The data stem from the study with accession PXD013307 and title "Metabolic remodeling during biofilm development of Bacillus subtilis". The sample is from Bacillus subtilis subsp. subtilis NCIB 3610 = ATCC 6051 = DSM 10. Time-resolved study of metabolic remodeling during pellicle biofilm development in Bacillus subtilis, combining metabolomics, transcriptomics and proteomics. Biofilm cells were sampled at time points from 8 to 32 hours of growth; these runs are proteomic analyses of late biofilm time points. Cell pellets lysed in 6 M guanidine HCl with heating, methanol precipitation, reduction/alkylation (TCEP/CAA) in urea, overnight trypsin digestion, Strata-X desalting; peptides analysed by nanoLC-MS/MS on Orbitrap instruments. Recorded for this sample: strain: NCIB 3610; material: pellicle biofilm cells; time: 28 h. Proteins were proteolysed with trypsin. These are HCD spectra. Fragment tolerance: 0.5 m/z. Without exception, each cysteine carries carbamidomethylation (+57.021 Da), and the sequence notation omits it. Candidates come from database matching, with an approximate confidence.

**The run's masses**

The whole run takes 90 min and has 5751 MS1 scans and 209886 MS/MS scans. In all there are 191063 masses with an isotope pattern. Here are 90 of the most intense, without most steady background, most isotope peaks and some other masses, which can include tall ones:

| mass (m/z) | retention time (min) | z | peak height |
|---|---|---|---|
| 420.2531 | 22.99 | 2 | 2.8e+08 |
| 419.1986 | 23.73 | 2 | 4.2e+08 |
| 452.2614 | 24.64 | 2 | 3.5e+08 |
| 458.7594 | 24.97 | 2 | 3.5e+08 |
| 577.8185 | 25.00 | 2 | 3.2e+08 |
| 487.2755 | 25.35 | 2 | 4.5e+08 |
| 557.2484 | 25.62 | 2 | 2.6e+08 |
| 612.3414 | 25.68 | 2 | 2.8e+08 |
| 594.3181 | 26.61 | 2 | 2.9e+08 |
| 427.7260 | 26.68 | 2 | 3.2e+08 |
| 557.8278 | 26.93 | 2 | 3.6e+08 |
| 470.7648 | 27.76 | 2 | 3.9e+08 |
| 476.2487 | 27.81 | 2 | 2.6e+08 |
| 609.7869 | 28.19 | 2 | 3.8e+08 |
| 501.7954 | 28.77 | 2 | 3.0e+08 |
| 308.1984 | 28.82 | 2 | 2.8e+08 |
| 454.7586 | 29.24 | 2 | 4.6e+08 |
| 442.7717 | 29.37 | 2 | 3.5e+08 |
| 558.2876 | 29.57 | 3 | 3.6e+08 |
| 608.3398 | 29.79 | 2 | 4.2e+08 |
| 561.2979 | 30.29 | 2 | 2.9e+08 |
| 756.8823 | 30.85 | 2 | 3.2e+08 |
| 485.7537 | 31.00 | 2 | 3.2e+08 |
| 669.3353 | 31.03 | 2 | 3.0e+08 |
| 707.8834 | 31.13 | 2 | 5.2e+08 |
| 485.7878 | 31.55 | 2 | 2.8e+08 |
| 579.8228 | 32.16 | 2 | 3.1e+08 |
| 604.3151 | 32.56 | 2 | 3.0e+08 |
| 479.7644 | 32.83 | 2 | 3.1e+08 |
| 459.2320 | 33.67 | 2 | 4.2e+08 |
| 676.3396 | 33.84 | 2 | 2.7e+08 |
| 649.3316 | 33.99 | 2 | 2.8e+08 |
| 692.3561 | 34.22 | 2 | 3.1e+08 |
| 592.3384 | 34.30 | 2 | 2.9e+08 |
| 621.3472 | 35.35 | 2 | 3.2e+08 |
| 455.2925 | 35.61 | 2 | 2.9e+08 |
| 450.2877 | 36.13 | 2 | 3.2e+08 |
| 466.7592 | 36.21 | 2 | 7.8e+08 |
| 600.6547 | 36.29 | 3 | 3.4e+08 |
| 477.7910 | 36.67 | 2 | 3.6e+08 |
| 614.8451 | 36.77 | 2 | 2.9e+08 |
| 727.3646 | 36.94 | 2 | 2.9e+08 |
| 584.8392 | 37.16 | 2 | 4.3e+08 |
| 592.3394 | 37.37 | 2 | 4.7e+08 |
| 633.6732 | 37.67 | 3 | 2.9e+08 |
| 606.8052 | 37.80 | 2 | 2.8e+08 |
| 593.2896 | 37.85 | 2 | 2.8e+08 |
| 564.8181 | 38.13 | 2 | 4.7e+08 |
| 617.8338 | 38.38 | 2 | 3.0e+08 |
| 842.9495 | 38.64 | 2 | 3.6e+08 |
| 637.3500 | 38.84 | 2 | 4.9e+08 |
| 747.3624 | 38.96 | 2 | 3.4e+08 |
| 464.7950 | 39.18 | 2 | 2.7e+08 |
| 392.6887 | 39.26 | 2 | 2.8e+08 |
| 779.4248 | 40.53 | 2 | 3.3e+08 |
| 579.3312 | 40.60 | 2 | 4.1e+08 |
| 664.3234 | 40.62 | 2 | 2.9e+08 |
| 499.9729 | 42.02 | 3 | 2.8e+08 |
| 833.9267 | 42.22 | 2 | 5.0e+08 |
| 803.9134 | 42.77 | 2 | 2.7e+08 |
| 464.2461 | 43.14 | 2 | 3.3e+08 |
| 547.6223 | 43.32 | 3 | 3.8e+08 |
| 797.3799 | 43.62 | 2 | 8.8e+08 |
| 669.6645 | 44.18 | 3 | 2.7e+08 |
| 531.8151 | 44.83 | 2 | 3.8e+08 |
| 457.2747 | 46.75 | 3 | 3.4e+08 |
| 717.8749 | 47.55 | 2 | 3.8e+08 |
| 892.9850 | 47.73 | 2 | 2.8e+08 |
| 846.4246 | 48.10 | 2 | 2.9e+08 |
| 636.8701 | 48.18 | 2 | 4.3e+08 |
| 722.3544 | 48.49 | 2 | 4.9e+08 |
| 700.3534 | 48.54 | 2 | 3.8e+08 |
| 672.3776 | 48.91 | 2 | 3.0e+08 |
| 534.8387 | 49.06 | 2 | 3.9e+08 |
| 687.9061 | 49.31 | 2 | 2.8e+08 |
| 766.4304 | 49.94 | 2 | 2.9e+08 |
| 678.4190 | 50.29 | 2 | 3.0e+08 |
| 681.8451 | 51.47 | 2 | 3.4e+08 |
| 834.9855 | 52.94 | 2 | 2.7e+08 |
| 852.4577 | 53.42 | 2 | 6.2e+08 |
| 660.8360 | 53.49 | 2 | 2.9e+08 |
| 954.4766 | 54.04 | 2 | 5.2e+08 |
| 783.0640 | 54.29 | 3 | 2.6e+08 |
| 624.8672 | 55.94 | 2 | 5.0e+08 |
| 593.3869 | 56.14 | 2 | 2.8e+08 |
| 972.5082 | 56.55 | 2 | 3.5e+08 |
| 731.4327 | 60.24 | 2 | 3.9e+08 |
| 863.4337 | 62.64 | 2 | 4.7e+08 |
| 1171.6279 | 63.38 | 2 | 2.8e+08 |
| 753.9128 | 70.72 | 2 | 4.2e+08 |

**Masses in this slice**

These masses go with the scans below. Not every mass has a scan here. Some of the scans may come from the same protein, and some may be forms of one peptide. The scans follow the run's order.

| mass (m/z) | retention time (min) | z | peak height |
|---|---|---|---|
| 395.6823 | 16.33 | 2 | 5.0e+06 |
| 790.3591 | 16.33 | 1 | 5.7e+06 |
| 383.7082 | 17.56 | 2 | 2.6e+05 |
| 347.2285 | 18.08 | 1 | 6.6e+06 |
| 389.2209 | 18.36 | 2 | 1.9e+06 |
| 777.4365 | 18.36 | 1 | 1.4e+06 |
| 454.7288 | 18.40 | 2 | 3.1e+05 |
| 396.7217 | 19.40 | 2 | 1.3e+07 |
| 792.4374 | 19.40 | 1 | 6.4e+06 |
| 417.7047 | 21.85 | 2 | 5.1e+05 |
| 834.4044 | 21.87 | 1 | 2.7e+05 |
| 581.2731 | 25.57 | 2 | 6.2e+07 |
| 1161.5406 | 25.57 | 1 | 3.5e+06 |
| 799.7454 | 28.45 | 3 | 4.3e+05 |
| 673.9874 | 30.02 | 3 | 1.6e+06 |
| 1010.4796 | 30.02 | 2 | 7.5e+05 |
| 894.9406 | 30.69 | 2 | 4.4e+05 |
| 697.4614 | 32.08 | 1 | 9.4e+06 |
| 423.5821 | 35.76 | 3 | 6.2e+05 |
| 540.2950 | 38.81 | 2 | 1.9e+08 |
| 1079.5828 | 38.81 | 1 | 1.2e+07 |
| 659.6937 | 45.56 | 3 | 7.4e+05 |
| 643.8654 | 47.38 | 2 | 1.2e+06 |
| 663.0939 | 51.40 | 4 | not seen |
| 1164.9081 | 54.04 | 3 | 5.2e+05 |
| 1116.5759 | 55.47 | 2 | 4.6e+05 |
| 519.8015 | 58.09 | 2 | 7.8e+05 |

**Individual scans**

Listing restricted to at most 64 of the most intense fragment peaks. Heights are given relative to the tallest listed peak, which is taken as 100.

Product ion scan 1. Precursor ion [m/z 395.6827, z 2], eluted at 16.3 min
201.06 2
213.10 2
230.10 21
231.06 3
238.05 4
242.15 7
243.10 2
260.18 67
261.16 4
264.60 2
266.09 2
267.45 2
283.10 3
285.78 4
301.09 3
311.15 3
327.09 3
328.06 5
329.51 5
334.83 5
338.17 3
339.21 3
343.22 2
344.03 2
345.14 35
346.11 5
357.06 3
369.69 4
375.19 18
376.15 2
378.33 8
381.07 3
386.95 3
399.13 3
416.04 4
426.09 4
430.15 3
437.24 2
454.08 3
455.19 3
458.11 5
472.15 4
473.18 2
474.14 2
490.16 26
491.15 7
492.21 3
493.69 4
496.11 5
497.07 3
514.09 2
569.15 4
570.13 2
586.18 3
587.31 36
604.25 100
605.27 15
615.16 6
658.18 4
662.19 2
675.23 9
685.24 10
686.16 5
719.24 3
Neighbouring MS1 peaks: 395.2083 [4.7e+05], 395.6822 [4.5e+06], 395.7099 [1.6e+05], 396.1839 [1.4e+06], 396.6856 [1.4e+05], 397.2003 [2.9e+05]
Sequences that fit:
1) DANDDLK: very strong
Peaks accounted for: y2-H2O (242.15); y2 (260.18); b3-H2O (283.10); b3 (301.09); y3 (375.19); y3 isotope (376.15); b4-NH3 (399.13); b4 (416.04); y4-H2O (472.15); y4 (490.16); y4 isotope (491.15); b5-NH3 (514.09); y5 (604.25); y5 isotope (605.27); y6 (675.23)

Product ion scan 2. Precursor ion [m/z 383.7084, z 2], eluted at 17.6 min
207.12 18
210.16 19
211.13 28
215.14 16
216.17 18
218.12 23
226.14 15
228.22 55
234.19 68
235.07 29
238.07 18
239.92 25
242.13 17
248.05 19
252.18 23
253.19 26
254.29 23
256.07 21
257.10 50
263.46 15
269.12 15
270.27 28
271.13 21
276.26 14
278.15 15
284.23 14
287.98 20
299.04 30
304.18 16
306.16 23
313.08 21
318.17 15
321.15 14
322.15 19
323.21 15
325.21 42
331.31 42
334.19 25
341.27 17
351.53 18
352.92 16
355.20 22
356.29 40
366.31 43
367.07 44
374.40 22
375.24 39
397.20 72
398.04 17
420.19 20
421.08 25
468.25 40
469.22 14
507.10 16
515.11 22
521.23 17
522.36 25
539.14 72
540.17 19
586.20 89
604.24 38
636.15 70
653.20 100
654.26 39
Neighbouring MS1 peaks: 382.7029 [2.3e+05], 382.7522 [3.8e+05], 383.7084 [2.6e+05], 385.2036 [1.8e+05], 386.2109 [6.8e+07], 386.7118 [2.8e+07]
Sequences that fit:
1) INAAYSK: strong
Peaks accounted for: b2-H2O (210.16); b2-NH3 (211.13); b2 (228.22); y2 (234.19); b3 (299.04); y3 (397.20); y3 isotope (398.04); y4 (468.25); y4 isotope (469.22); y5 (539.14); y5 isotope (540.17); y6 (653.20); y6 isotope (654.26)

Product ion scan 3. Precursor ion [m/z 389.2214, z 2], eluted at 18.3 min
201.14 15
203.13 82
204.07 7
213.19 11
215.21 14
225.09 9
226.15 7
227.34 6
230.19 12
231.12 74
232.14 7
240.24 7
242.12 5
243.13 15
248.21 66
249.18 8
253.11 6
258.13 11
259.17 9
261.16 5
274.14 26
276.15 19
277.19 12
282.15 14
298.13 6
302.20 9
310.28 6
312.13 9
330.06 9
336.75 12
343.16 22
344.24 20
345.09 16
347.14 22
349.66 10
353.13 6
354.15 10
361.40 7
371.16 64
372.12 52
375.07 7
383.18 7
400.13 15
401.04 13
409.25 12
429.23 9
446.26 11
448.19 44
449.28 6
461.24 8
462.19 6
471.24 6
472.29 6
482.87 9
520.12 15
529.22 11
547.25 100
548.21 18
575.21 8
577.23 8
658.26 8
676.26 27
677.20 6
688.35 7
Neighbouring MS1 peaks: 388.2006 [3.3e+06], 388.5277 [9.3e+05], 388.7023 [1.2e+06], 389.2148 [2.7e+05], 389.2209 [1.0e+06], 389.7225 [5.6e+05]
Sequences that fit:
1) TEVTVTK: strong
Peaks accounted for: a2 (203.13); b2 (231.12); y2 (248.21); y5 2+ (274.14); b3-H2O (312.13); b3 (330.06); y3 (347.14); y4 (448.19); y4 isotope (449.28); y5-H2O (529.22); y5 (547.25); y5 isotope (548.21); y6-H2O (658.26); y6 (676.26); y6 isotope (677.20)

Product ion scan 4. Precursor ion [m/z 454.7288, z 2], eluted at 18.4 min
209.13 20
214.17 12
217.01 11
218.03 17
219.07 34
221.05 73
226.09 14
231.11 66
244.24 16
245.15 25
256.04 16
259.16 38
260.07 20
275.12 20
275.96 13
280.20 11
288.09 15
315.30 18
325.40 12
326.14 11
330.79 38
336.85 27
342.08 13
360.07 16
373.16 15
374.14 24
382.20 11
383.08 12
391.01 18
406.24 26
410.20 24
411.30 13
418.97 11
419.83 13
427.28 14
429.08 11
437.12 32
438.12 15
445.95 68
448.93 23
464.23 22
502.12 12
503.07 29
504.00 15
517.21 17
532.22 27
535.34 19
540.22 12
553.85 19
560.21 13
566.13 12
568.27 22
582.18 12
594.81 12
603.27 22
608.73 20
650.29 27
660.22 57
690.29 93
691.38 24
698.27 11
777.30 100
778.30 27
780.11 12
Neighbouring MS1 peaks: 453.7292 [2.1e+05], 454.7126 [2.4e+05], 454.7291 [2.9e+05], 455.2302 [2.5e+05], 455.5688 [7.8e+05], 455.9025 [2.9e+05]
Sequences that fit:
1) MSSASNIAK: very strong
Peaks accounted for: y2 (218.03); b2 (219.07); b3-H2O (288.09); prec-H2O 2+ (445.95); b5 (464.23); y5 (532.22); b6-H2O (560.21); y6 (603.27); y7 (690.29); y8 (777.30); y8 isotope (778.30)

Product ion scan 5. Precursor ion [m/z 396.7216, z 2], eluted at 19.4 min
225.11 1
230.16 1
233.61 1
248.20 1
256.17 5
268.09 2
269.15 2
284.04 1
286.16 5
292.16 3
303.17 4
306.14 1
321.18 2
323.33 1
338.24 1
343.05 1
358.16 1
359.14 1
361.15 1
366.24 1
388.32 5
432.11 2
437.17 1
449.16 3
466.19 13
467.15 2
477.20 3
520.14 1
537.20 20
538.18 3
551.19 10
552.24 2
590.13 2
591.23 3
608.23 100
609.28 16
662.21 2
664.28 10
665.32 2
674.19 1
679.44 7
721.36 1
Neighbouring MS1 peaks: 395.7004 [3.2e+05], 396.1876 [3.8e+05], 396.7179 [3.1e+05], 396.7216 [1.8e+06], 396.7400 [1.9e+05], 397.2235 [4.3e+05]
Sequences that fit:
1) AIAAYQR: strong
Peaks accounted for: b3 (256.17); y2-NH3 (286.16); y2 (303.17); y3-NH3 (449.16); y3 (466.19); y3 isotope (467.15); y4 (537.20); y4 isotope (538.18); y5-NH3 (591.23); y5 (608.23); y5 isotope (609.28)

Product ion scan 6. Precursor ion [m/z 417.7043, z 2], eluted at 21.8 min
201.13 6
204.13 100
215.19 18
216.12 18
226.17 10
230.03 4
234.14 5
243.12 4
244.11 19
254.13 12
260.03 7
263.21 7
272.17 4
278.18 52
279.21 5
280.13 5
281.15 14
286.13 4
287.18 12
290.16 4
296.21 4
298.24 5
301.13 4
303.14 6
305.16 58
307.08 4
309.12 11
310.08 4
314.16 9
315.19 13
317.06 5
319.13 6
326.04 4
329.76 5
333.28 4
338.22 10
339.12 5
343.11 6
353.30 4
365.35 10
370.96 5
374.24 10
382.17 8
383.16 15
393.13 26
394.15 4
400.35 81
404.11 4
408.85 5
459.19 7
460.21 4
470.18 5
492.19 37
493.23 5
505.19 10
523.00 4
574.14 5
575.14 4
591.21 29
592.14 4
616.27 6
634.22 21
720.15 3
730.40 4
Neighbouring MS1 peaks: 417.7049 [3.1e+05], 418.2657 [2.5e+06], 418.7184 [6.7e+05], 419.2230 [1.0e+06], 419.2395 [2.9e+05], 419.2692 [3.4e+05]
Sequences that fit:
1) NEVVDMK: very strong
Peaks accounted for: b2-H2O (226.17); b2 (244.11); y2 (278.18); a3 (315.19); b3-NH3 (326.04); b3 (343.11); y3 (393.13); y3 isotope (394.15); y4 (492.19); y4 isotope (493.23); y5 (591.21); y5 isotope (592.14)

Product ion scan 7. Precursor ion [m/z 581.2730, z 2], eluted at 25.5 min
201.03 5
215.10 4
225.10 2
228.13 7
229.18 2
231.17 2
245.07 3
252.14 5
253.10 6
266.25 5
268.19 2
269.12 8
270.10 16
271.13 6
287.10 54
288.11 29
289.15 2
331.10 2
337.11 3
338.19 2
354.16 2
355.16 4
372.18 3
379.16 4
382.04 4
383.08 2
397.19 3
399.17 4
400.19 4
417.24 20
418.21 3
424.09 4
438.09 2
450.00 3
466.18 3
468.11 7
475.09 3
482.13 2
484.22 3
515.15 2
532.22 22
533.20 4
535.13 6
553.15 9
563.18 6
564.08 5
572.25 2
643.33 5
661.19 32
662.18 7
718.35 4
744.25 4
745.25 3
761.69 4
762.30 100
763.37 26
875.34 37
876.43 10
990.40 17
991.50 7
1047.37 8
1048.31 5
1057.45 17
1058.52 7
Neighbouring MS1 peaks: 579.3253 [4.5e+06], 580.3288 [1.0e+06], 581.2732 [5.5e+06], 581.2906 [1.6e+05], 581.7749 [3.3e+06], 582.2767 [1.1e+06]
Sequences that fit:
1) NGDITEDELR: very strong
Peaks accounted for: b3-H2O (269.12); y2-H2O or b3-NH3 (270.10); b3 (287.10); y2 (288.11); y5 2+ (331.10); a4 (372.18); b4-H2O (382.04); y3-H2O (399.17); y3 (417.24); y3 isotope (418.21); b5-NH3 (484.22); y4 (532.22); y4 isotope (533.20); prec-H2O 2+ (572.25); y5-H2O (643.33); y5 (661.19); y5 isotope (662.18); y6-H2O (744.25); y6 (762.30); y6 isotope (763.37); y7 (875.34); y7 isotope (876.43); y8 (990.40); y8 isotope (991.50); y9 (1047.37); y9 isotope (1048.31)

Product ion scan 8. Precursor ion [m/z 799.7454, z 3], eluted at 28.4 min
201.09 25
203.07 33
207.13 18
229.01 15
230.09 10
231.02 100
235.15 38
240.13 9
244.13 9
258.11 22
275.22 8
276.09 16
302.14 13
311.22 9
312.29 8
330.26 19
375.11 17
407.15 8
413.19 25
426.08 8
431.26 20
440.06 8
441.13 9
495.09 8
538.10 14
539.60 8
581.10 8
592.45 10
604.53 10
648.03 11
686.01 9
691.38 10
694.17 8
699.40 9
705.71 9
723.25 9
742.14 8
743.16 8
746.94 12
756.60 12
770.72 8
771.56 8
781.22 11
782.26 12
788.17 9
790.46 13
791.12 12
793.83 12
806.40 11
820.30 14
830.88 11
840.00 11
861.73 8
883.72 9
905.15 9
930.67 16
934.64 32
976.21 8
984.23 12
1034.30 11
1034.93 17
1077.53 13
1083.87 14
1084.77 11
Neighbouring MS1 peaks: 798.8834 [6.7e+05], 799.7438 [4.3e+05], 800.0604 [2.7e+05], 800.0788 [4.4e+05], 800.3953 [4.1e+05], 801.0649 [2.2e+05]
Relative to scan 3, this peptide measures about 1619.79 Da heavier. The peaks in common include scan 3's b2 and b3. Moved by the same mass, divided by the ion's charge: scan 3's y5 2+ to 1083.87 (y19 2+ here).
Sequences that fit:
1) TEVTVTKVEDRDTVGTQYVEK: very strong
Peaks accounted for: a2 (203.07); b2 (231.02); y2-H2O (258.11); y2 (276.09); a3 (302.14); b3 (330.26); y3 (375.11); b4 (431.26); y4 (538.10); y12 2+ (705.71); y19 3+ (723.25); prec-H2O 3+ (793.83); y14 2+ (820.30); b17 2+ (930.67); y16 2+ (934.64); y17 2+ (984.23); y18 2+ (1034.93); y19 2+ (1083.87)

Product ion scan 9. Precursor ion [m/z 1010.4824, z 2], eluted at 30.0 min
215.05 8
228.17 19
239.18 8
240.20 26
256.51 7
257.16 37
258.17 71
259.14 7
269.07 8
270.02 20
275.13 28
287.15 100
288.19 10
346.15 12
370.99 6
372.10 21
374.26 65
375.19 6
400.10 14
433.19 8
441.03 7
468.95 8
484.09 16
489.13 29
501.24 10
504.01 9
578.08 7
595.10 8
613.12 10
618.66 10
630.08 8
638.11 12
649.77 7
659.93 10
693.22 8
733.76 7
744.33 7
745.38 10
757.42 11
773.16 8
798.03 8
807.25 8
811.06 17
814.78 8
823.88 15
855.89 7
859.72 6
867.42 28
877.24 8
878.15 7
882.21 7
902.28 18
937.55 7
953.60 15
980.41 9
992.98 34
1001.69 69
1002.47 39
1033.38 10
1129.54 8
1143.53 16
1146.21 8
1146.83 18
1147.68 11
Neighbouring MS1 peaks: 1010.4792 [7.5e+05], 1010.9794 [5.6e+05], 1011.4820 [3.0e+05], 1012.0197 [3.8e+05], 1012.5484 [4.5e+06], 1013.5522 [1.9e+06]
Sequences that fit:
1) NGDITEDELRASTEDVQK: very strong
Peaks accounted for: y2-H2O (257.16); y2-NH3 (258.17); b3-H2O (269.07); b3-NH3 (270.02); y2 (275.13); b3 (287.15); a4 (372.10); y3 (374.26); y3 isotope (375.19); b4 (400.10); b5-NH3 (484.09); y4 (489.13); b5 (501.24); b6-NH3 (613.12); b6 (630.08); b7 (745.38); y14 2+ (811.06); b15 2+ (823.88); y15 2+ (867.42); y8 (877.24); y17 2+ (953.60); prec-H2O 2+ (1001.69); y9 (1033.38); y10-NH3 (1129.54); b10 (1143.53); y10 (1146.83); y10 isotope (1147.68)

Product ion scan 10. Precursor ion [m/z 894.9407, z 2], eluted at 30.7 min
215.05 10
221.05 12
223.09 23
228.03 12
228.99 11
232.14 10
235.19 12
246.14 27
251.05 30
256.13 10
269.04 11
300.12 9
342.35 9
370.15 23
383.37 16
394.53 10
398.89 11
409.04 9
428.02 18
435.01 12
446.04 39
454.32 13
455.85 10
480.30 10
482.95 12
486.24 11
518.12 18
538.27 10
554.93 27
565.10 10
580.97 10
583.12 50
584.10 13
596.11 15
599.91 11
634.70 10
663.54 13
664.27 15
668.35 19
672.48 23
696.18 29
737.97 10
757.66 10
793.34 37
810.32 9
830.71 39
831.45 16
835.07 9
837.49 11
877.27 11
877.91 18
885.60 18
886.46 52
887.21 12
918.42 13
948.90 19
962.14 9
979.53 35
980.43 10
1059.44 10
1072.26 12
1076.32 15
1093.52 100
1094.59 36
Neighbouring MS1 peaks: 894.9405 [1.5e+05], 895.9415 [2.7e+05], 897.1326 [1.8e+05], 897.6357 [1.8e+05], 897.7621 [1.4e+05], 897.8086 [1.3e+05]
Sequences that fit:
1) KGEMHLNGEEALAYAR: very strong
Peaks accounted for: y2-H2O (228.03); y2 (246.14); y3 (409.04); b4-H2O (428.02); b4 (446.04); y4 (480.30); b5-H2O (565.10); b5 (583.12); b5 isotope (584.10); y6 (664.27); a6 (668.35); y12 2+ (672.48); b6 (696.18); y13 2+ (737.97); y7 (793.34); b7 (810.32); y15 2+ (830.71); y9 (979.53); y9 isotope (980.43); y10 (1093.52); y10 isotope (1094.59)

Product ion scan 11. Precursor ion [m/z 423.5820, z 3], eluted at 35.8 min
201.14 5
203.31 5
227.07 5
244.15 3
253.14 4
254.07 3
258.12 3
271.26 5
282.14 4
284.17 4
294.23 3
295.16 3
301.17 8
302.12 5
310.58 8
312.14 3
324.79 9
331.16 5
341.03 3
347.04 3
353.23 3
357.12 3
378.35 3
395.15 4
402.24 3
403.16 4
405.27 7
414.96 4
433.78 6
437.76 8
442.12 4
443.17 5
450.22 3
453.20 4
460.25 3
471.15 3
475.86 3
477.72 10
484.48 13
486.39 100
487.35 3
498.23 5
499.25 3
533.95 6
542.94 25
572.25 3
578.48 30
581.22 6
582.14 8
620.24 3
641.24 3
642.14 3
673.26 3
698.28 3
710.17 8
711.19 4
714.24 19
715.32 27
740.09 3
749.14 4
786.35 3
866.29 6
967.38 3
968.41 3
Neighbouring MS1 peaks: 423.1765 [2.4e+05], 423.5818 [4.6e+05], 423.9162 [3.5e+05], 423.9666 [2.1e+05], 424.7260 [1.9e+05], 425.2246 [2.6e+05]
Sequences that fit:
1) IAIPALTEERR: very strong
Peaks accounted for: y8 3+ (324.79); y2 (331.16); b4 (395.15); y6 2+ (402.24); y7 2+ (437.76); y3 (460.25); y8-NH3 2+ or y8-H2O 2+ (477.72); y8 2+ (486.39); y9 2+ (542.94); y10 2+ (578.48)

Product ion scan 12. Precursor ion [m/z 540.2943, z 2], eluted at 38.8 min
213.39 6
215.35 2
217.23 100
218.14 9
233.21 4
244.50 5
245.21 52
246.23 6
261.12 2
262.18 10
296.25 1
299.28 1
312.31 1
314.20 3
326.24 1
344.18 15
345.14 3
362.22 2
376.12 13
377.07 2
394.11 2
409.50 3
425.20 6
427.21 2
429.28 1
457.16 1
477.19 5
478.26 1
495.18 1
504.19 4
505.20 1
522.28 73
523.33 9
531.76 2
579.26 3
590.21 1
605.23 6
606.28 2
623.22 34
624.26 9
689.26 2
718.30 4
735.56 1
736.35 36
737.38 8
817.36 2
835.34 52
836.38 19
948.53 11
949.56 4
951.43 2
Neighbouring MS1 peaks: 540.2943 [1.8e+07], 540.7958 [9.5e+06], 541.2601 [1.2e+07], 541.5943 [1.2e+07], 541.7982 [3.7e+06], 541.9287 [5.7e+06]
Sequences that fit:
1) MLVITPYDK: very strong
Peaks accounted for: a2 (217.23); b2 (245.21); y2 (262.18); b3 (344.18); y3 (425.20); y4-H2O (504.19); y4 (522.28); y4 isotope (523.33); y5-H2O (605.23); y5 (623.22); y5 isotope (624.26); y6-H2O (718.30); y6 (736.35); y6 isotope (737.38); y7-H2O (817.36); y7 (835.34); y7 isotope (836.38); y8 (948.53); y8 isotope (949.56)

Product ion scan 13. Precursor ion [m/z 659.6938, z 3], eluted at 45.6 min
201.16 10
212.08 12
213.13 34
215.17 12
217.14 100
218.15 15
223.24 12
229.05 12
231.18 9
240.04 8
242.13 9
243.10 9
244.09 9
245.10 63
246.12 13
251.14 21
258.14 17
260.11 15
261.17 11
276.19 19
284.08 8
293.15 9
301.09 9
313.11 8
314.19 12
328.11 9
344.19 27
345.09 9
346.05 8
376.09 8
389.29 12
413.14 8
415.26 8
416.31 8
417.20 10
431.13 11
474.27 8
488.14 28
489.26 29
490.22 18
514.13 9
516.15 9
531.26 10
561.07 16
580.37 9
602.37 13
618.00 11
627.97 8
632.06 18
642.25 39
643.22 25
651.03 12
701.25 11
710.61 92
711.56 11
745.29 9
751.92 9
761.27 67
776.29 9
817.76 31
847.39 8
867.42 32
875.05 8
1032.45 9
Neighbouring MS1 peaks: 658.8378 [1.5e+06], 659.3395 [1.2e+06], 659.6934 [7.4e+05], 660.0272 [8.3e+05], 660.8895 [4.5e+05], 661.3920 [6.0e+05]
Sequences that fit:
1) MLVITPYDK(+70.04)TAIGDIEK: weak
Peaks accounted for: a2 (217.14); b2 (245.10); y2-H2O (258.14); y2 (276.19); b3 (344.19); y3 (389.29); y10 2+ (580.37); y12 2+ (710.61); y7 (745.29); y13 2+ (761.27); y14 2+ (817.76); y15 2+ (867.42)

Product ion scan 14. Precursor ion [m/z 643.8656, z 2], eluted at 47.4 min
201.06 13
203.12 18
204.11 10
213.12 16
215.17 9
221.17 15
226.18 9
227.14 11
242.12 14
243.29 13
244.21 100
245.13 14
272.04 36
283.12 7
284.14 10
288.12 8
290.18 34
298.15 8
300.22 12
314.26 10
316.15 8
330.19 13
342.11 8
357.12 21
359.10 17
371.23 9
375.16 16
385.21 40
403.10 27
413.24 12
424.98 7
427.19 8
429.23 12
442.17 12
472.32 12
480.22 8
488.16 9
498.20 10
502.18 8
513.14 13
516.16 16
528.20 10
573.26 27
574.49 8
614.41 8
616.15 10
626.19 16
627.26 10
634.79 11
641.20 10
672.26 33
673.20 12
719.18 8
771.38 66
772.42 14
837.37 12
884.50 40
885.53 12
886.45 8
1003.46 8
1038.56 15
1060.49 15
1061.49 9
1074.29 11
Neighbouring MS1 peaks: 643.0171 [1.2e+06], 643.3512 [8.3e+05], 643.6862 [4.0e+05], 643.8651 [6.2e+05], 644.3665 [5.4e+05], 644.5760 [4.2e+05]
Sequences that fit:
1) SDSLIVVTLDPK: very strong
Peaks accounted for: b2 (203.12); y2-H2O (226.18); y2 (244.21); b3-H2O (272.04); b3 (290.18); y3-NH3 (342.11); y3 (359.10); a4 (375.16); b4-H2O (385.21); b4 (403.10); y4 (472.32); a5 (488.16); b5-H2O (498.20); b5 (516.16); y5 (573.26); prec-H2O 2+ (634.79); y6 (672.26); y6 isotope (673.20); y7 (771.38); y7 isotope (772.42); y8 (884.50); y8 isotope (885.53)

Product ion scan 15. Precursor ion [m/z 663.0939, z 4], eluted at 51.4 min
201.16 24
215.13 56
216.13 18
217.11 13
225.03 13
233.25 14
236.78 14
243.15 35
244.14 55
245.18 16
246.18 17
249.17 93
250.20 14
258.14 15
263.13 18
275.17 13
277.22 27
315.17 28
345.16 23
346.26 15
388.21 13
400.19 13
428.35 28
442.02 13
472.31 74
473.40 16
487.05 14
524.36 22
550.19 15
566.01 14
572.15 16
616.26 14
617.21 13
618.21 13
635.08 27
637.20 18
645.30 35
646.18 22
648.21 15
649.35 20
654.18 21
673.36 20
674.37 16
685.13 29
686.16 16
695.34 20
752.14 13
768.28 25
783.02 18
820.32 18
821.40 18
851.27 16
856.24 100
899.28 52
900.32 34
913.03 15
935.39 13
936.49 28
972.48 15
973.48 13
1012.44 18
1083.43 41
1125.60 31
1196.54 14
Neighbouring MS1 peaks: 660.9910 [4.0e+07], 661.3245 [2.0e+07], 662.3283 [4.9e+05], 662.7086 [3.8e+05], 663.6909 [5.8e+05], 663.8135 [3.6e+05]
Sequences that fit:
1) VTVEYYGAQTPLNQLSSINVPEAR: strong
Peaks accounted for: b2 (201.16); b4 2+ (215.13); y4 2+ (236.78); y2 (246.18); y4 (472.31); y4 isotope (473.40); y9 2+ (487.05); b14 2+ (783.02); y15 2+ (820.32); y9 (972.48)

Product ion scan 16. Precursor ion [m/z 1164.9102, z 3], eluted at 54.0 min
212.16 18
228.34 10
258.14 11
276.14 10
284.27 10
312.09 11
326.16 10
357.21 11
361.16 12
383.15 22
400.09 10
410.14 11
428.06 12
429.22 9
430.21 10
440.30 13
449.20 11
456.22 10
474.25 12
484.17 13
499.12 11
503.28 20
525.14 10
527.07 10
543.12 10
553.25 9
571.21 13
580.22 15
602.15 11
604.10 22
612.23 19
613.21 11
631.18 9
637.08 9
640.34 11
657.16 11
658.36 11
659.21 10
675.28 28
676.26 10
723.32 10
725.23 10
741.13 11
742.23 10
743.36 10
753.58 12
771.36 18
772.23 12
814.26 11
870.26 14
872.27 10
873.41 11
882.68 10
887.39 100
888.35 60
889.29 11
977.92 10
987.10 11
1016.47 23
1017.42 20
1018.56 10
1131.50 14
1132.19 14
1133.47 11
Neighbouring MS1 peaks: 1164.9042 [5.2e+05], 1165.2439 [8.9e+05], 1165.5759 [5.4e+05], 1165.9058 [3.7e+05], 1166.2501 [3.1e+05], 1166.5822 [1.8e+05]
Sequences that fit:
1) KIDTLSITGSDLYLGPNNTYYFEPDATNLEK: strong
Peaks accounted for: y2 (276.14); b3 (357.21); a4 (430.21); y4 (503.28); b5-H2O (553.25); b5 (571.21); b6 (658.36); y6 (675.28); y6 isotope (676.26); b7 (771.36); y8 (887.39); y8 isotope (888.35); y17 2+ (987.10); b10 or y9 (1016.47); b11 (1131.50)

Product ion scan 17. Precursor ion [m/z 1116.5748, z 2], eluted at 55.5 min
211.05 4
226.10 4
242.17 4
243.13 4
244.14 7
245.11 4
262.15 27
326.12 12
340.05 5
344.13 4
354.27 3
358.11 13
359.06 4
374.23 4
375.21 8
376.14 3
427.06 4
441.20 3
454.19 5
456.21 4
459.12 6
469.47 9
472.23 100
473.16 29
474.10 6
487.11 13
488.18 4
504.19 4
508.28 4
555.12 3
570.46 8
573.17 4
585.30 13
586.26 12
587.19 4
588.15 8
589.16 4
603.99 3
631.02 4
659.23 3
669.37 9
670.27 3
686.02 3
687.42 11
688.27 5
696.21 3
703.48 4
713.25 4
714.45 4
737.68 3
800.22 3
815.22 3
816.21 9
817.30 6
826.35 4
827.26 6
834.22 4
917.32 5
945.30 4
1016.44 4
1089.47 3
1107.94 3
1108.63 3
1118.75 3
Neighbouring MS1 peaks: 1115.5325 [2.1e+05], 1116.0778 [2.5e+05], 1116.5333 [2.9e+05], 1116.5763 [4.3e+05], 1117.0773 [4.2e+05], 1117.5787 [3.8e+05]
Sequences that fit:
1) GGKDETVETVENFLQIPIDK: very strong
Peaks accounted for: b3-NH3 (226.10); b3 (243.13); y2-H2O (244.14); y2 (262.15); b4-H2O (340.05); b4 (358.11); b4 isotope (359.06); y3 (375.21); y4-H2O (454.19); a5 (459.12); y4 (472.23); y4 isotope (473.16); b5 (487.11); b5 isotope (488.18); y5 (585.30); b6 (588.15); b6 isotope (589.16); a7 (659.23); b7-H2O (669.37); b7 (687.42); b7 isotope (688.27); b8 (816.21); b8 isotope (817.30); y7 (826.35); b9 (917.32); b10 (1016.44)

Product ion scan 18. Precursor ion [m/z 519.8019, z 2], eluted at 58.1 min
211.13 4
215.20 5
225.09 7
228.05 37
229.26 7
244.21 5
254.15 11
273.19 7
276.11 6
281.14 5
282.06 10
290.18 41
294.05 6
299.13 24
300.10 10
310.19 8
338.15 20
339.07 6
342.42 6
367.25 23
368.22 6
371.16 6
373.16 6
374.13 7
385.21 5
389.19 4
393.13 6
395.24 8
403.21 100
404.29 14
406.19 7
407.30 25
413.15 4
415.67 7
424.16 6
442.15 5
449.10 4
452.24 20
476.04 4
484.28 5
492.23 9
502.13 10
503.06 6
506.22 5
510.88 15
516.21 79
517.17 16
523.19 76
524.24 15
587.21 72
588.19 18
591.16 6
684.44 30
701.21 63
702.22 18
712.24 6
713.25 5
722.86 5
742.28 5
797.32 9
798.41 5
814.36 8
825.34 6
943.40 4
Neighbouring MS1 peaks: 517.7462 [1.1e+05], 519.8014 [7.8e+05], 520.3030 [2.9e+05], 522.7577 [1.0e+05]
Sequences that fit:
1) (-17.03)-QILNALIDR: very strong
Peaks accounted for: b2 (225.09); y2 (290.18); a3 (310.19); b3 (338.15); y3-H2O (385.21); y3 (403.21); y3 isotope (404.29); b4 (452.24); b5-NH3 (506.22); prec-H2O 2+ (510.88); y4 (516.21); y4 isotope (517.17); b5 (523.19); b5 isotope (524.24); y5 (587.21); y5 isotope (588.19); y6-NH3 (684.44); y6 (701.21); y6 isotope (702.22); y7-NH3 (797.32); y7-NH3 isotope (798.41); y7 (814.36)

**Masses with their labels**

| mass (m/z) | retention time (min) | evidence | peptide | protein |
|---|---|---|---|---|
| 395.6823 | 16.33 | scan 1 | DANDDLK | frr |
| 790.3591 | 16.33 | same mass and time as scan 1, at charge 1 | DANDDLK | frr |
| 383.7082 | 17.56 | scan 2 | INAAYSK | tagV |
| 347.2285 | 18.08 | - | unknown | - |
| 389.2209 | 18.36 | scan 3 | TEVTVTK | yxkC |
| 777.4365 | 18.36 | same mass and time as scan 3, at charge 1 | TEVTVTK | yxkC |
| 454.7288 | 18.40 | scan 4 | MSSASNIAK | tagV |
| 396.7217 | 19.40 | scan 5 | AIAAYQR | frr |
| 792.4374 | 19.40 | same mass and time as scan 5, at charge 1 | AIAAYQR | frr |
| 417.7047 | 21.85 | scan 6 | NEVVDMK | tagV |
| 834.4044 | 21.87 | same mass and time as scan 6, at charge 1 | NEVVDMK | tagV |
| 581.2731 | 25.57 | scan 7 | NGDITEDELR | frr |
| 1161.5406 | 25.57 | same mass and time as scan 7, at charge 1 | NGDITEDELR | frr |
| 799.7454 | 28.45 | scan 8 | TEVTVTKVEDRDTVGTQYVEK | yxkC |
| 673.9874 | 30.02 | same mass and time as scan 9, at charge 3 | NGDITEDELRASTEDVQK | frr |
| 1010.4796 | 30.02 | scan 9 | NGDITEDELRASTEDVQK | frr |
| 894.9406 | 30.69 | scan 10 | KGEMHLNGEEALAYAR | tagV |
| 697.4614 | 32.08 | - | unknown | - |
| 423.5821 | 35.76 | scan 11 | IAIPALTEERR | frr |
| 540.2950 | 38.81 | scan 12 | MLVITPYDK | frr |
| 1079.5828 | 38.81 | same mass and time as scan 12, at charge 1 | MLVITPYDK | frr |
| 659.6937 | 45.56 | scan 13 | MLVITPYDK(+70.04)TAIGDIEK (uncertain) | frr, if the peptide is right |
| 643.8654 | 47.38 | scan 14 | SDSLIVVTLDPK | tagV |
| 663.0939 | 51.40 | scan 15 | VTVEYYGAQTPLNQLSSINVPEAR | frr |
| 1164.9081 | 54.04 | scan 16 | KIDTLSITGSDLYLGPNNTYYFEPDATNLEK | tagV |
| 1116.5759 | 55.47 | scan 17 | GGKDETVETVENFLQIPIDK | tagV |
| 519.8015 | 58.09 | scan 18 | (-17.03)-QILNALIDR | tagV |

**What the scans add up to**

- Scans 1, 5, 7, 9, 11, 12 and 15: 7 peptides of Ribosome-recycling factor (frr, P81101). These scans cover residues 16-22, 40-72, 100-110, 134-140 and 145-162 of its 185 residues. Scan 13 may belong here too.
- Scans 2, 4, 6, 10, 14, 16, 17 and 18: 8 peptides of Polyisoprenyl-teichoic acid--peptidoglycan teichoic acid transferase TagV (tagV, P96499). These scans cover residues 67-73, 96-107, 135-161, 204-219, 237-254 and 289-319 of its 391 residues.
- Scans 3 and 8: 2 peptides of Uncharacterized protein YxkC (yxkC, P94356). These scans cover residues 57-77 of its 180 residues.